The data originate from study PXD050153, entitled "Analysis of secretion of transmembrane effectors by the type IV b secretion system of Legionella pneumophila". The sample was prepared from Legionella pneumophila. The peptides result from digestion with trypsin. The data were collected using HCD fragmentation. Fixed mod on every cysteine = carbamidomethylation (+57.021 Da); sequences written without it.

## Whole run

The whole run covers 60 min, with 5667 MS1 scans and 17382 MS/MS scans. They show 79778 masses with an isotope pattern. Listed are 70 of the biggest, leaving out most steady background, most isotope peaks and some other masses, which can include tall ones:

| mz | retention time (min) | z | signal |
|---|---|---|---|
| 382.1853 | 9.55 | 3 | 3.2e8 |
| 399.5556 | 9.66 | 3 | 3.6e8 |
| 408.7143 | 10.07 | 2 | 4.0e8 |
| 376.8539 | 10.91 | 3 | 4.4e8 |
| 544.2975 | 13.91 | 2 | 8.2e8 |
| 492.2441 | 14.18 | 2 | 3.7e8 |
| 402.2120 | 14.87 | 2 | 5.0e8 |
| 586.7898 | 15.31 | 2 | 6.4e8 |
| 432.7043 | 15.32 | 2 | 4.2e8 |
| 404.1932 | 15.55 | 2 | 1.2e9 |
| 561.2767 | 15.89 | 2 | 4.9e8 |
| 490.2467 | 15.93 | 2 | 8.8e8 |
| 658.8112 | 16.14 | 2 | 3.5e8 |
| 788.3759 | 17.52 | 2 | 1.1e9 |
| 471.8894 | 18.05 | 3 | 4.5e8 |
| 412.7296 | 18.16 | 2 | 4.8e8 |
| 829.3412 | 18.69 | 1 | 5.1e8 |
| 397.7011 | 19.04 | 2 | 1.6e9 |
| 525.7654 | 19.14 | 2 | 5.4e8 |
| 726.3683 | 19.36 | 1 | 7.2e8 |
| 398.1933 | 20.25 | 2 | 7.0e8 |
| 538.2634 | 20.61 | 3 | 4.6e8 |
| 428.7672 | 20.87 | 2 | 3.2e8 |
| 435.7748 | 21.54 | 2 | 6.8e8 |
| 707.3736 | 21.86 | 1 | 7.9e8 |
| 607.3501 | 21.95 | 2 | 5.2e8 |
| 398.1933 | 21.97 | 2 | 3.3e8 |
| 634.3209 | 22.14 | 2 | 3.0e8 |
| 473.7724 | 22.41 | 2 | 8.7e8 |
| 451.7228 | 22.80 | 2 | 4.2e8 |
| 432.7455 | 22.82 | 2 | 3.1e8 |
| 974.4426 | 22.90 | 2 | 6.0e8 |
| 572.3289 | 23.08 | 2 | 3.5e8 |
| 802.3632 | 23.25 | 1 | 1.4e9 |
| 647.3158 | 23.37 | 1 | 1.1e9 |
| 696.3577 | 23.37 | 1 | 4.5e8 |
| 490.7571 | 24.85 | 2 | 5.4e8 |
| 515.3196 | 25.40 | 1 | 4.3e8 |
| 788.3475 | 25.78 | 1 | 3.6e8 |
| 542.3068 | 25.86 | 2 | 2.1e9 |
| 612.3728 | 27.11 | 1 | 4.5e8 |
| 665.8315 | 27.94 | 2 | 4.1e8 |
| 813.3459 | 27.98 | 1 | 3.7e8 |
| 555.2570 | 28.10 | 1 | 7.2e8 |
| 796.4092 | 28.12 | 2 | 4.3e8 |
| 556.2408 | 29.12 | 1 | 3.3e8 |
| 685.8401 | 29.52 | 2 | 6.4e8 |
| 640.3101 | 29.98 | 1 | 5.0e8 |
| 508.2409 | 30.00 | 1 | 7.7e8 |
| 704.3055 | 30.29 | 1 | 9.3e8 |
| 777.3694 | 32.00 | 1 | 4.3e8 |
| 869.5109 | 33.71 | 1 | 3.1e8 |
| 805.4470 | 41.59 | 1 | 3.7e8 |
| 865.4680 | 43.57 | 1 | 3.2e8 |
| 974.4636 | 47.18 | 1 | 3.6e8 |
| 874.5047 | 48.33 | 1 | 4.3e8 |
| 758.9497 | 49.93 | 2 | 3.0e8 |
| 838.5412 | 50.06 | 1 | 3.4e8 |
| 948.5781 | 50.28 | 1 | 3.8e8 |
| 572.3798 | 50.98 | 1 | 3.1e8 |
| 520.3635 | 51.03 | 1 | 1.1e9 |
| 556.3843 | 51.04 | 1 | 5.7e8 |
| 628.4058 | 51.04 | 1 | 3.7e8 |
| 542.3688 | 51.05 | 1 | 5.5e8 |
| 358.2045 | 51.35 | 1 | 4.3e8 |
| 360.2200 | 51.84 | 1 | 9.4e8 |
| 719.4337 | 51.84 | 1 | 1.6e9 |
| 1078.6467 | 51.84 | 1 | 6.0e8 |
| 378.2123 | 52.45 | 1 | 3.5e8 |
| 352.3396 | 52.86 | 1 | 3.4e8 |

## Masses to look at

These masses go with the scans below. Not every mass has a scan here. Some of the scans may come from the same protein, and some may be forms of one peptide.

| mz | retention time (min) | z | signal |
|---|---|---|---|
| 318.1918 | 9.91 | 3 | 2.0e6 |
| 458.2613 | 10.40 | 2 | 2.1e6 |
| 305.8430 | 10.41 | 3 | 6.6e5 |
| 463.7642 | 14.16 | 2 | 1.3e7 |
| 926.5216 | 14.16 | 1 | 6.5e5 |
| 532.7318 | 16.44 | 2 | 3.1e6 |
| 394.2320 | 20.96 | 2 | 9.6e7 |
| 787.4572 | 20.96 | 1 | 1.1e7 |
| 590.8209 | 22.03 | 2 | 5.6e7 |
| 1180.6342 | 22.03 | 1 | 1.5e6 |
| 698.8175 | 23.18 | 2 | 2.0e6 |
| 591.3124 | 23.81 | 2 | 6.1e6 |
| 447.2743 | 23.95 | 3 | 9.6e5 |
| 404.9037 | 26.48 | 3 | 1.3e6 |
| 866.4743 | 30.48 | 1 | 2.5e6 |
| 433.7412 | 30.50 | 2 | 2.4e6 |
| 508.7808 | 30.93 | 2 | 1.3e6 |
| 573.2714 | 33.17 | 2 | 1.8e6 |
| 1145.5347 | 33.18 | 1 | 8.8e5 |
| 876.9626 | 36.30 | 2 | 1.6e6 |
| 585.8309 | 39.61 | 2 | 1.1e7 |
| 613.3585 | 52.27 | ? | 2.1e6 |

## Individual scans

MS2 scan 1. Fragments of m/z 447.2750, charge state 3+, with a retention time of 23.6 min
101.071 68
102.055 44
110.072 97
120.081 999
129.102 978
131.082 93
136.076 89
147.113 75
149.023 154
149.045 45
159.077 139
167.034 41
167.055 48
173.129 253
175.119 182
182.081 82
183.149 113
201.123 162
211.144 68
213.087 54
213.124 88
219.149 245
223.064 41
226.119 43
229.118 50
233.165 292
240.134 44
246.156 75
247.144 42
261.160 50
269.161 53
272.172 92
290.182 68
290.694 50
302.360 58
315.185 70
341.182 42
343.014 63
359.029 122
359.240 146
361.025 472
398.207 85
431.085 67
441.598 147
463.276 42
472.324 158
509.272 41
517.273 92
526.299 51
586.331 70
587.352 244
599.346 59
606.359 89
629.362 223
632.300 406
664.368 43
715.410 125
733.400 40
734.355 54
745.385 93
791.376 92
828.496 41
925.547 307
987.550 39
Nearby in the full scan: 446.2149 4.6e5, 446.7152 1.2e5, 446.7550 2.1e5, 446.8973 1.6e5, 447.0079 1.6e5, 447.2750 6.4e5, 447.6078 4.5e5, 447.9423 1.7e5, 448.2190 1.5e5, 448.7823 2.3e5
Ions assigned: y1 +R 175.119; y2 +A 246.156; y3 +I 359.240; y4 +L 472.324; y5 +D 587.352; y6 +Q 715.410; y7 +L 828.496; y8 +P 925.547; y8^2 463.276; y11^2 +GTK 606.359; b3-H2O 269.161; p-NH3^3 441.598; imm(Q) 101.071
Potential peptides:
1. KGTKPLQDLIAR | firm

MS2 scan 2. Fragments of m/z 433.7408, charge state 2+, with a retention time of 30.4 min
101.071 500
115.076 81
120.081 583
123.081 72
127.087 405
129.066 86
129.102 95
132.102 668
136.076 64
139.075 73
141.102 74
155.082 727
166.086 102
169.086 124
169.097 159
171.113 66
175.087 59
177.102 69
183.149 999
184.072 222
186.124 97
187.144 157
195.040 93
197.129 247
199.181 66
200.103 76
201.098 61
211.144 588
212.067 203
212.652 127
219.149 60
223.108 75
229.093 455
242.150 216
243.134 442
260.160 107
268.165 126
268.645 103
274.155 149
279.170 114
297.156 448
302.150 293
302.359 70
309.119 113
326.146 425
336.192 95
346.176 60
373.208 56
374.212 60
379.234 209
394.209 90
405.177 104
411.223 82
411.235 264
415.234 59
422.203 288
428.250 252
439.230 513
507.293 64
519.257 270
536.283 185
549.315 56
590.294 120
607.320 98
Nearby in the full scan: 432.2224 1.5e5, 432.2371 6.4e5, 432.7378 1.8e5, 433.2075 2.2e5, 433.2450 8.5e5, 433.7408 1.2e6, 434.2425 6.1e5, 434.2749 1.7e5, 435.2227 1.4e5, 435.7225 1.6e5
Ions assigned: y1 +L 132.102; y2 +Q 260.160; y4 +PA 428.250; b2 +NN 229.093; b3 +P 326.146; b4 +L 439.230; b5 +P 536.283; b6 +A 607.320; y2-H2O 242.150; y2-NH3 243.134; y4-NH3 411.223; b2-NH3 212.067; b3-NH3 309.119; b4-NH3 422.203; b5-NH3 519.257; b6-NH3 590.294; a2 201.098; a4 411.235; internal PAQ 297.156; internal PLPA 379.234; internal PLPAQ 507.293; imm(Q) 101.071
Potential peptides:
1. NNPLPAQL | firm

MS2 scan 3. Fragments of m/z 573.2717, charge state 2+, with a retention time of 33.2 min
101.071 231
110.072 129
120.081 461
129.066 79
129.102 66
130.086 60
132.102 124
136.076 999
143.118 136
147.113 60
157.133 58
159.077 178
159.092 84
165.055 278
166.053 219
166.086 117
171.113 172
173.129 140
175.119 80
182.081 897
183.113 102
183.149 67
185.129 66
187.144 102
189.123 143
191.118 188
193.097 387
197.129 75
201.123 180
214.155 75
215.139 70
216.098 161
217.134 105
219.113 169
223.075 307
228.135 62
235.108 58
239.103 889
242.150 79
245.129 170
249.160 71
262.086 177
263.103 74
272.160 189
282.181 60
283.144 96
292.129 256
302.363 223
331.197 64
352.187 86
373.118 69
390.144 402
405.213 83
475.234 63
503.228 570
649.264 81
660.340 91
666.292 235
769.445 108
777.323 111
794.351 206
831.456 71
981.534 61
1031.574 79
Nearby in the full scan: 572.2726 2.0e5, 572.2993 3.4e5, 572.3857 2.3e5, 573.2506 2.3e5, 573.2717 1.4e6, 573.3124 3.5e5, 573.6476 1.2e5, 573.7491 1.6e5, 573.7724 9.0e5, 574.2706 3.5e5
Ions assigned: y1 +Y 182.081; y2 +G 239.103; y3 +I 352.187; b2 +M[+15.9949]N 262.086; b3 +Q 390.144; b4 +L 503.228; b5 +Y 666.292; b6 +Q 794.351; b3-NH3 373.118; b5-NH3 649.264; b6-NH3 777.323; a4 475.234; internal IG-CO 143.118; internal IG 171.113; internal QL-CO 214.155; internal QL 242.150; internal YQ 292.129; internal QLY 405.213; imm(Q) 101.071; imm(Y) 136.076
Potential peptides:
1. M[+15.9949]NQLYQIGY | firm

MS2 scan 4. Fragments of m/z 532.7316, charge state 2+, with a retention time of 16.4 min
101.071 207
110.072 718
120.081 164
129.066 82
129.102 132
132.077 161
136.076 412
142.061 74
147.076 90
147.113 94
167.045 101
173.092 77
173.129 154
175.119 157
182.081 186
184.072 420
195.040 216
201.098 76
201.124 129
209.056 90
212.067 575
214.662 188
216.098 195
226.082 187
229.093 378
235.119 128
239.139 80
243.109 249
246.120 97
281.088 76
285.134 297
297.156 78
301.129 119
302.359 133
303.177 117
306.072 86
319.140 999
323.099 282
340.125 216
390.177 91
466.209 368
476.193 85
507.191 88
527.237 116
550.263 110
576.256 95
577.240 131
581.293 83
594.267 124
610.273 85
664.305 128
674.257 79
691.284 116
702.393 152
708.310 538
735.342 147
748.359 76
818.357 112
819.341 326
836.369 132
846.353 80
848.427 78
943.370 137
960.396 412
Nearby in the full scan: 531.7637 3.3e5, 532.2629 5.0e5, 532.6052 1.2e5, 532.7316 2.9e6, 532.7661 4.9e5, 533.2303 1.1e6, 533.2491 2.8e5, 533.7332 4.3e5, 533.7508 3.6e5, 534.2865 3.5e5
Ions assigned: y1 +Y 182.081; y2 +H 319.140; y3 +F 466.209; y4 +Q 594.267; y5 +N 708.310; y6 +Q 836.369; b2 +NN 229.093; y2-H2O 301.129; y4-H2O 576.256; y4-NH3 577.240; y5-NH3 691.284; y6-NH3 819.341; b2-NH3 212.067; b3-NH3 340.125; a2 201.098; internal NQ 243.109; internal FH 285.134; internal NQF 390.177; internal NQFH 527.237; imm(Q) 101.071; imm(H) 110.072; imm(F) 120.081; imm(Y) 136.076
Potential peptides:
1. NNQNQFHY | firm

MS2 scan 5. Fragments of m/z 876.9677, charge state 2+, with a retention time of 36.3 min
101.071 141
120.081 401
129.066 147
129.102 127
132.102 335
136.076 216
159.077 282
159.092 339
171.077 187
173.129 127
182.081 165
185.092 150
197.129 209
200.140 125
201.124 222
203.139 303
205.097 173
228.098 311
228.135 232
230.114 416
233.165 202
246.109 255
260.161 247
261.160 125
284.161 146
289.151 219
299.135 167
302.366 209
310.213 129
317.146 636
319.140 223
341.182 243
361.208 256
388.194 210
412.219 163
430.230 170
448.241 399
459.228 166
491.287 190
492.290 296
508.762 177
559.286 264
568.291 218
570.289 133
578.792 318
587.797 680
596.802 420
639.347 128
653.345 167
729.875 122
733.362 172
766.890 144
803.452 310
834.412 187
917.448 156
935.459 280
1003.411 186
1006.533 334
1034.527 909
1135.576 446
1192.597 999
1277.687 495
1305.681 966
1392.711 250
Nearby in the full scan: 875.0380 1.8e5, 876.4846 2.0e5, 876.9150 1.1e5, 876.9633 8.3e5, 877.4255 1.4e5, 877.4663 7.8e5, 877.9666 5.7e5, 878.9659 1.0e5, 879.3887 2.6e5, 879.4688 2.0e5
Ions assigned: y1 +L 132.102; y2 +A 203.139; y3 +G 260.161; y4 +T 361.208; y5 +S 448.241; b4 388.194; b7 +PTF 733.362; b8 +T 834.412; b9 +T 935.459; b10 +V 1034.527; b11 +T 1135.576; b11^2 568.291; b12 +G 1192.597; b12^2 596.802; b13 +I 1305.681; b13^2 653.345; b14 +S 1392.711; y5-H2O 430.230; b9-H2O 917.448; b9-H2O^2 459.228; b10-H2O^2 508.762; b11-H2O^2 559.286; b12-H2O^2 587.797; b16-H2O^2 766.890; a10 1006.533; a13 1277.687; internal GA-CO 101.071; internal GA 129.066; internal TG 159.077; internal TV-CO 173.129; internal TV 201.124; internal STG-H2O 228.098; internal TGA 230.114; internal STG 246.109; internal STGA 317.146; imm(F) 120.081
Potential peptides:
1. SGSRPTFTTVTGISTGAL | good

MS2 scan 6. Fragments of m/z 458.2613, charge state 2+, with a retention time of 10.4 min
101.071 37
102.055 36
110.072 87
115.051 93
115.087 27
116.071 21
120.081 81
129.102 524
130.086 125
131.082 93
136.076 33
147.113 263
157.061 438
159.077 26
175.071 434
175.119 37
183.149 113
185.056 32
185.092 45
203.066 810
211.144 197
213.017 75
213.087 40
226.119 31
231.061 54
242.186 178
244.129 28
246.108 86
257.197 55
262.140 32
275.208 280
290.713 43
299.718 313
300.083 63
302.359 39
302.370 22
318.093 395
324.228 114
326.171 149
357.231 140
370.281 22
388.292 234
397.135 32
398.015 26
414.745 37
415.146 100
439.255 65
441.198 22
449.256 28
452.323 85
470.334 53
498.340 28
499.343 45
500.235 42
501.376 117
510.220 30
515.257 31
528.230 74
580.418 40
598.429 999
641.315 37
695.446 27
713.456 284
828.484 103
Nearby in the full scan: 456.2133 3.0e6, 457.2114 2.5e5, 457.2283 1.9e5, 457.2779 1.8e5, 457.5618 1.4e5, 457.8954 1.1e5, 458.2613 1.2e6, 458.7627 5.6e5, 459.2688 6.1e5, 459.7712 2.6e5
Ions assigned: y1 +K 147.113; y2 +K 275.208; y3 +I 388.292; y4 +I 501.376; y5 +P 598.429; y5^2 299.718; y6 +D 713.456; y6^2 357.231; y7 +D 828.484; y7^2 414.745; b2 +SD 203.066; b3 +D 318.093; b4 +P 415.146; b5 +I 528.230; b6 +I 641.315; y1-H2O 129.102; y1-NH3 130.086; y2-H2O 257.197; y3-H2O 370.281; y6-H2O 695.446; b2-H2O 185.056; b3-H2O 300.083; b4-H2O 397.135; b5-H2O 510.220; a2 175.071; a5 500.235; p-H2O^2 449.256; internal PI-CO 183.149; internal DP-CO 185.092; internal PI 211.144; internal DP 213.087; internal DD 231.061; internal IK 242.186; internal PII 324.228; internal DPI 326.171; internal DPII 439.255; internal DDPI 441.198; internal PIIK 452.323
Potential peptides:
1. SDDPIIKK | firm

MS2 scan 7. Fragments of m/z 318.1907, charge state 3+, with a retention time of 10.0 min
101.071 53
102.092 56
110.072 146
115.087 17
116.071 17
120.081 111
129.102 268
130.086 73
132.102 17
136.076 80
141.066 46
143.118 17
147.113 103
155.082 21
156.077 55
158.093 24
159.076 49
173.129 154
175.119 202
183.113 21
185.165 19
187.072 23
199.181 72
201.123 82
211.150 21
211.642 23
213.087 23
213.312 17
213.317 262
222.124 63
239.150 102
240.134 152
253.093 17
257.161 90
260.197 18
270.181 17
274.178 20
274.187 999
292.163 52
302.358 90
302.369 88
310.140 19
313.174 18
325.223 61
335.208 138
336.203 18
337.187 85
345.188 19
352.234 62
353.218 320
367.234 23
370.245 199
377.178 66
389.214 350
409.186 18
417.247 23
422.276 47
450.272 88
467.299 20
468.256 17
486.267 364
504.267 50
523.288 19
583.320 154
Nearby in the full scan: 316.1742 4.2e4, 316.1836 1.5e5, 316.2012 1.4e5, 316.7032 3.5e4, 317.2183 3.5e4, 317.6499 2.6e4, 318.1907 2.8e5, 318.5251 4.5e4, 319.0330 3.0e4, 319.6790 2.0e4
Ions assigned: y1 +R 175.119; y2 +V 274.187; y3 +D 389.214; y4 +P 486.267; y5 +P 583.320; y5^2 292.163; b2 +QK 257.161; b3 +I 370.245; b4 +P 467.299; y1-NH3 158.093; y4-H2O 468.256; b2-H2O 239.150; b2-NH3 240.134; b2-H2O^2 120.081; b3-H2O 352.234; b3-NH3 353.218; b4-NH3 450.272; a1 101.071; internal PD 213.087; internal PPD 310.140
Potential peptides:
1. QKIPPDVR | firm

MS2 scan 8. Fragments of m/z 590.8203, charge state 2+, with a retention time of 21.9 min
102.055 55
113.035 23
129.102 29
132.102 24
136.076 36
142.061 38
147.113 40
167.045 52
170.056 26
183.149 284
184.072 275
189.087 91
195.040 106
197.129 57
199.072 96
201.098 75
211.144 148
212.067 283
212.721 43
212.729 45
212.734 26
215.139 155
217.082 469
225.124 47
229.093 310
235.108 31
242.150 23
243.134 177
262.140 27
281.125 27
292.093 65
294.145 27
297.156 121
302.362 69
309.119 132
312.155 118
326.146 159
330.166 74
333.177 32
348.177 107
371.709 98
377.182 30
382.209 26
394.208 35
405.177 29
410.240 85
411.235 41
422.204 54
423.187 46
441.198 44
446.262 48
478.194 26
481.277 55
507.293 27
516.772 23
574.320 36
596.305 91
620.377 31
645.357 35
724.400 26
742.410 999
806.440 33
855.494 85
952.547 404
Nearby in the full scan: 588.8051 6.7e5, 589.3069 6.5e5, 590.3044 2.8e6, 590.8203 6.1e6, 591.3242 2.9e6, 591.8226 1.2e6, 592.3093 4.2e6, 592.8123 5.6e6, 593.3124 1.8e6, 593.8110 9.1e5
Compared with scan 2, the neutral mass is about 314.16 Da heavier. The peaks in common include scan 2's b2 and b3. Moved by the same mass: that scan's y1 to 446.262 (y4 here), y2 to 574.320 (y5 here), y4 to 742.410 (y7 here).
Ions assigned: y1 +K 147.113; y2 +D 262.140; y3 +A 333.177; y4 +L 446.262; y5 +Q 574.320; y6 +A 645.357; y7 +P 742.410; y7^2 371.709; y8 +L 855.494; y9 +P 952.547; b2 +NN 229.093; b3 +P 326.146; y1-H2O 129.102; y7-H2O 724.400; b2-NH3 212.067; b3-NH3 309.119; b4-NH3 422.204; a2 201.098; internal PL-CO 183.149; internal PL 211.144; internal QL 242.150; internal PAQ 297.156; internal LPAQ 410.240; internal PAQLA 481.277; internal PLPAQ 507.293; internal PAQLAD 596.305; internal PLPAQL 620.377
Potential peptides:
1. NNPLPAQLADK | firm

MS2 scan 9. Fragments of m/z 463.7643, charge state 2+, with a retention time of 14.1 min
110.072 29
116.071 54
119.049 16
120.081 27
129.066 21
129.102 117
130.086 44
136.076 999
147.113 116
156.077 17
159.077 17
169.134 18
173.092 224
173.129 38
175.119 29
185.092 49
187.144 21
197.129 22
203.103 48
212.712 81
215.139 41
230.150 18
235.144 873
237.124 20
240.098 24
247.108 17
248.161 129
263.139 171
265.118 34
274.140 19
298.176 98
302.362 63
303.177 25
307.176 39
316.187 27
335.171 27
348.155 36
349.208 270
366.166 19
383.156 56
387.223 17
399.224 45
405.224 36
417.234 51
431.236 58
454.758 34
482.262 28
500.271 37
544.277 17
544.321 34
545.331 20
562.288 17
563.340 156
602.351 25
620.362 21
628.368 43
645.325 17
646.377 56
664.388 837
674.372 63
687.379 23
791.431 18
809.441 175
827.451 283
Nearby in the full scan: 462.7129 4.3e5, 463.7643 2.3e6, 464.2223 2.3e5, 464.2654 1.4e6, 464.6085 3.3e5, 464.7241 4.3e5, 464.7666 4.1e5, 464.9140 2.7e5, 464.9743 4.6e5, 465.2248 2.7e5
Ions assigned: y1 +K 147.113; y2 +T 248.161; y3 +T 349.208; y5 +TI 563.340; y6 +T 664.388; y7 +Y 827.451; b2 +VY 263.139; y1-H2O 129.102; y1-NH3 130.086; y2-H2O 230.150; y5-H2O 545.331; y6-H2O 646.377; y7-H2O 809.441; y7-H2O^2 405.224; a2 235.144; p-H2O^2 454.758; internal TT-H2O 185.092; internal TI-CO 187.144; internal TI-H2O 197.129; internal TT 203.103; internal TI 215.139; internal YT-CO 237.124; internal YT-H2O 247.108; internal YT 265.118; internal TTI-H2O 298.176; internal TTI 316.187; internal YTT-H2O 348.155; internal YTT 366.166; internal TTIT 417.234; imm(Y) 136.076
Potential peptides:
1. VYTTITTK | firm

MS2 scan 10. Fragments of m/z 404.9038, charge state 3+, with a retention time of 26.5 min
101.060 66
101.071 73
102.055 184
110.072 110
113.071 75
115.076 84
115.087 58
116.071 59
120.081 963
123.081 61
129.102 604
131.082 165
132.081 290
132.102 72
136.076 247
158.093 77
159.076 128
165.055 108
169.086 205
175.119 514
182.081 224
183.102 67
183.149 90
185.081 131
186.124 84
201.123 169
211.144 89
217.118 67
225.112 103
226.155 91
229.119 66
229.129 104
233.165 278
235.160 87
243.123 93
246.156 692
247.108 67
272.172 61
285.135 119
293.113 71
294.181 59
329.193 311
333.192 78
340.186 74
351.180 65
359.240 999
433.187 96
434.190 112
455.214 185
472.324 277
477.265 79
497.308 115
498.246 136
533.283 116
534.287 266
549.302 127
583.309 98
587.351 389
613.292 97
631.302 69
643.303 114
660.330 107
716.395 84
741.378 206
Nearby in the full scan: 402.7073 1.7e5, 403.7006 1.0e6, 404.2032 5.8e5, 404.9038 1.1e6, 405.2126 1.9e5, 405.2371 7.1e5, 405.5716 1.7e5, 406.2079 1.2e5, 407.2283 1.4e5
Compared with scan 1, this peptide measures about 127.11 Da lighter. Shared peaks include that scan's y1, y2, y3, y4 and y5.
Ions assigned: y1 +R 175.119; y2 +A 246.156; y3 +I 359.240; y4 +L 472.324; y5 +D 587.351; y5^2 294.181; y6 +Q[+0.9840] 716.395; b2 +GT 159.076; b5 +KPL 497.308; b7 +Q[+0.9840]D 741.378; y1-NH3 158.093; y2-NH3 229.129; a2 131.082; internal PLQ[+0.9840] 340.186; internal PLQ[+0.9840]D 455.214
Potential peptides:
1. GTKPLQ[+0.9840]DLIAR | firm

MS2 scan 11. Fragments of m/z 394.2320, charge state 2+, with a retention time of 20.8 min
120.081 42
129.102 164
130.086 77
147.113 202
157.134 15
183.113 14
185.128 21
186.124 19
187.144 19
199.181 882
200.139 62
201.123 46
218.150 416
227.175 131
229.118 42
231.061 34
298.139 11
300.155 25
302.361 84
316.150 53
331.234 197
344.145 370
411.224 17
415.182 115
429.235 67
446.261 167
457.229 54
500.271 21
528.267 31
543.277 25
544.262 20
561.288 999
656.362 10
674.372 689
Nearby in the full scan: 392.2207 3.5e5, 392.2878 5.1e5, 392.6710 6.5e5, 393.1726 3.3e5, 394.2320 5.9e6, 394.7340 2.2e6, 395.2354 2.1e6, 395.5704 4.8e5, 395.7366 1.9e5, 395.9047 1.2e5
Ions assigned: y1 +K 147.113; y2 +A 218.150; y3 +I 331.234; y4 +D 446.261; y5 +D 561.288; y6 +L 674.372; b2 +LL 227.175; b4 +DD 457.229; y1-H2O 129.102; y1-NH3 130.086; y2-H2O 200.139; y2-NH3 201.123; y4-NH3 429.235; y5-H2O 543.277; y5-NH3 544.262; y6-H2O 656.362; a2 199.181; internal IA-CO 157.134; internal IA 185.128; internal LD 229.118; internal DD 231.061; internal DIA 300.155; internal LDD 344.145; internal DDIA 415.182
Potential peptides:
1. LLDDIAK | firm

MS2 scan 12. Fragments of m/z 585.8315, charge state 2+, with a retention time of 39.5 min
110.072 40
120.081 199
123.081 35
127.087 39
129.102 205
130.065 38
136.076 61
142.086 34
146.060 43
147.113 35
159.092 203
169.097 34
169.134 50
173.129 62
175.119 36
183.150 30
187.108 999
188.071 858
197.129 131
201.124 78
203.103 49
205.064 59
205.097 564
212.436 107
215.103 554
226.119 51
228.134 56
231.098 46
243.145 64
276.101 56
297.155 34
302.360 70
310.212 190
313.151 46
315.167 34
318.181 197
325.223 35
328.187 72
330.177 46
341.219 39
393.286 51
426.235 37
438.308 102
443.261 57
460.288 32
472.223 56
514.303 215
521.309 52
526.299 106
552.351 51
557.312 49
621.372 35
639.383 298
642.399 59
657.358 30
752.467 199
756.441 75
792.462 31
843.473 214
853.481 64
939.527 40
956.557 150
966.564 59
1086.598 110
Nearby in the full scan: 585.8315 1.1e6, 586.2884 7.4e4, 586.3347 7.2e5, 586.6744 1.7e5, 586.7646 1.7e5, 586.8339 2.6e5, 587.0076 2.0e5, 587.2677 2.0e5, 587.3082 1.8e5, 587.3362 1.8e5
Ions assigned: y1 +W 205.097; y2 +L 318.181; y4 +PV 514.303; y5 +K 642.399; y6 +N 756.441; y7 +S 843.473; y8 +L 956.557; b2 +DV 215.103; b3 +L 328.187; b6 +SNK 657.358; b8 +PV 853.481; b9 +L 966.564; y8-NH3 939.527; a2 187.108; internal PV-CO 169.134; internal LS-CO 173.129; internal PV 197.129; internal LS 201.124; internal NK 243.145; internal LSN-H2O 297.155; internal PVL 310.212; internal LSN 315.167; internal KPV 325.223; internal SNK 330.177; internal KPVL 438.308; internal LSNK 443.261; imm(W) 159.092
Potential peptides:
1. DVLSNKPVLW | firm

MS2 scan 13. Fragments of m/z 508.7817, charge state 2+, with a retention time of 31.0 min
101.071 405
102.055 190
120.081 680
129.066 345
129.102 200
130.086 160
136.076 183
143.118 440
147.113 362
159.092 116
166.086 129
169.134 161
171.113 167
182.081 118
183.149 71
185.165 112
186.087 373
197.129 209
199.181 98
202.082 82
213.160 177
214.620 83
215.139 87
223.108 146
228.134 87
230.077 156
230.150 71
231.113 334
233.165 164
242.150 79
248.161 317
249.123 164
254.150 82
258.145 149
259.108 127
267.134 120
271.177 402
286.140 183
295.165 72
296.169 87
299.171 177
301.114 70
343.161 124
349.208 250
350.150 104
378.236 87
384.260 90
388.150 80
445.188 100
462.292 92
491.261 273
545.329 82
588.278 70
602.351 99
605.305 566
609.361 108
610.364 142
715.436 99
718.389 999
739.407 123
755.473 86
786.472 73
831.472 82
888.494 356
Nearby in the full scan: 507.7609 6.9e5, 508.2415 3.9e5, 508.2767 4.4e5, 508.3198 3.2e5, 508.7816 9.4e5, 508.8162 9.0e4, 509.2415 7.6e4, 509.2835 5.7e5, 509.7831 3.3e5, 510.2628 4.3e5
Ions assigned: y1 +K 147.113; y2 +T 248.161; y4 +GW 491.261; y5 +N 605.305; y6 +L 718.389; y7 +L 831.472; y8 +G 888.494; b2 +GA 129.066; b3 +G 186.087; b4 +L 299.171; y1-H2O 129.102; y1-NH3 130.086; y2-H2O 230.150; y5-NH3 588.278; a2 101.071; a4 271.177; internal AGL 242.150; imm(W) 159.092
Potential peptides:
1. GAGLLNGWTK | firm

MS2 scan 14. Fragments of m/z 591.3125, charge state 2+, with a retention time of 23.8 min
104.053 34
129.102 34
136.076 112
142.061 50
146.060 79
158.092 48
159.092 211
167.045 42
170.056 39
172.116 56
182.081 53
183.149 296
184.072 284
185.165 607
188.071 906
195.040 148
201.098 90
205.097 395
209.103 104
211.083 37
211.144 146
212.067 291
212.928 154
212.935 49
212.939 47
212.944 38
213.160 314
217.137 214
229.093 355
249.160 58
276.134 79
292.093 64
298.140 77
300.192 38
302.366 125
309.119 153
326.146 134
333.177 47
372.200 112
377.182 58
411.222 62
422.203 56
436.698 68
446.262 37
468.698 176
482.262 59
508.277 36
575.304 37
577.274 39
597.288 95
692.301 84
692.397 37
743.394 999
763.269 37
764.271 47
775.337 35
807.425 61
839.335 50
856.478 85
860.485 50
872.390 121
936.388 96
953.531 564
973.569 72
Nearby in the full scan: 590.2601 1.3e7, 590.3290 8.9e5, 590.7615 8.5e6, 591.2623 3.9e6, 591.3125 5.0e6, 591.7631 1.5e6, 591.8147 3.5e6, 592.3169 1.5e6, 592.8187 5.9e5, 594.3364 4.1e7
Ions assigned: y3 +ADK 333.177; y4 +L 446.262; y5 +E 575.304; y7 +PA 743.394; y7^2 372.200; y8 +L 856.478; y9 +P 953.531; b2 +NN 229.093; b3 +P 326.146; y1-H2O 129.102; b2-H2O 211.083; b2-NH3 212.067; b3-NH3 309.119; b4-NH3 422.203; a2 201.098; internal PAE 298.140; internal LPAE 411.222; internal PAELA 482.262; internal PLPAE 508.277; internal PAELAD 597.288
Potential peptides:
1. NNPLPAELADK | firm

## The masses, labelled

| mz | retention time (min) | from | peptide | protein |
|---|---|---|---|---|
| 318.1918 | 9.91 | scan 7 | QKIPPDVR | Lipoprotein (A0AAN5Q350) |
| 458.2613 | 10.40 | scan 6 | SDDPIIKK | Lipoprotein (A0AAN5Q350) |
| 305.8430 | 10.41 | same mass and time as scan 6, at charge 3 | SDDPIIKK | Lipoprotein (A0AAN5Q350) |
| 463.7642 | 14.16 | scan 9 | VYTTITTK | Lipoprotein (A0AAN5Q350) |
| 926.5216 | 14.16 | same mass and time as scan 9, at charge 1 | VYTTITTK | Lipoprotein (A0AAN5Q350) |
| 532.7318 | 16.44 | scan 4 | NNQNQFHY | Lipoprotein (A0AAN5Q350) |
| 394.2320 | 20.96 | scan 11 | LLDDIAK | Lipoprotein (A0AAN5Q350) |
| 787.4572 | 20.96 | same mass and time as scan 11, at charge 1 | LLDDIAK | Lipoprotein (A0AAN5Q350) |
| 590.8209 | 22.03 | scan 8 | NNPLPAQLADK | Lipoprotein (A0AAN5Q350) |
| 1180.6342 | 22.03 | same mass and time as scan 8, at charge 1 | NNPLPAQLADK | Lipoprotein (A0AAN5Q350) |
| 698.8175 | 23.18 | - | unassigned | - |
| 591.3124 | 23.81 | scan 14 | NNPLPAELADK | Lipoprotein (A0AAN5Q350) (or a close relative) |
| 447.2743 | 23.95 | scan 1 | KGTKPLQDLIAR | Lipoprotein (A0AAN5Q350) |
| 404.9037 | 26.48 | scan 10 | GTKPLQ[+0.9840]DLIAR | Lipoprotein (A0AAN5Q350) |
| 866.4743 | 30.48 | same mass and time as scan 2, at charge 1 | NNPLPAQL | Lipoprotein (A0AAN5Q350) |
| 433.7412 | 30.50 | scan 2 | NNPLPAQL | Lipoprotein (A0AAN5Q350) |
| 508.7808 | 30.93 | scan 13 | GAGLLNGWTK | Lipoprotein (A0AAN5Q350) |
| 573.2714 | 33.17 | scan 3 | M[+15.9949]NQLYQIGY | Lipoprotein (A0AAN5Q350) |
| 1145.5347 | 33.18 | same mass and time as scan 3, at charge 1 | M[+15.9949]NQLYQIGY | Lipoprotein (A0AAN5Q350) |
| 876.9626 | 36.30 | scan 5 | SGSRPTFTTVTGISTGAL | Lipoprotein (A0AAN5Q350) |
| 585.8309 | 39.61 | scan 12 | DVLSNKPVLW | Lipoprotein (A0AAN5Q350) |
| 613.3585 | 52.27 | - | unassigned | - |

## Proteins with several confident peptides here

- Scans 1, 2, 3, 4, 5, 6, 7, 8, 9, 10, 11, 12, 13 and 14: 14 peptides of Lipoprotein (JBJ86_06510, A0AAN5Q350). These scans cover residues 22-32, 48-55, 94-121, 139-156, 166-177, 183-189, 301-308, 371-379 and 389-396 of its 401 residues. 1 of the peptides could also come from a close relative.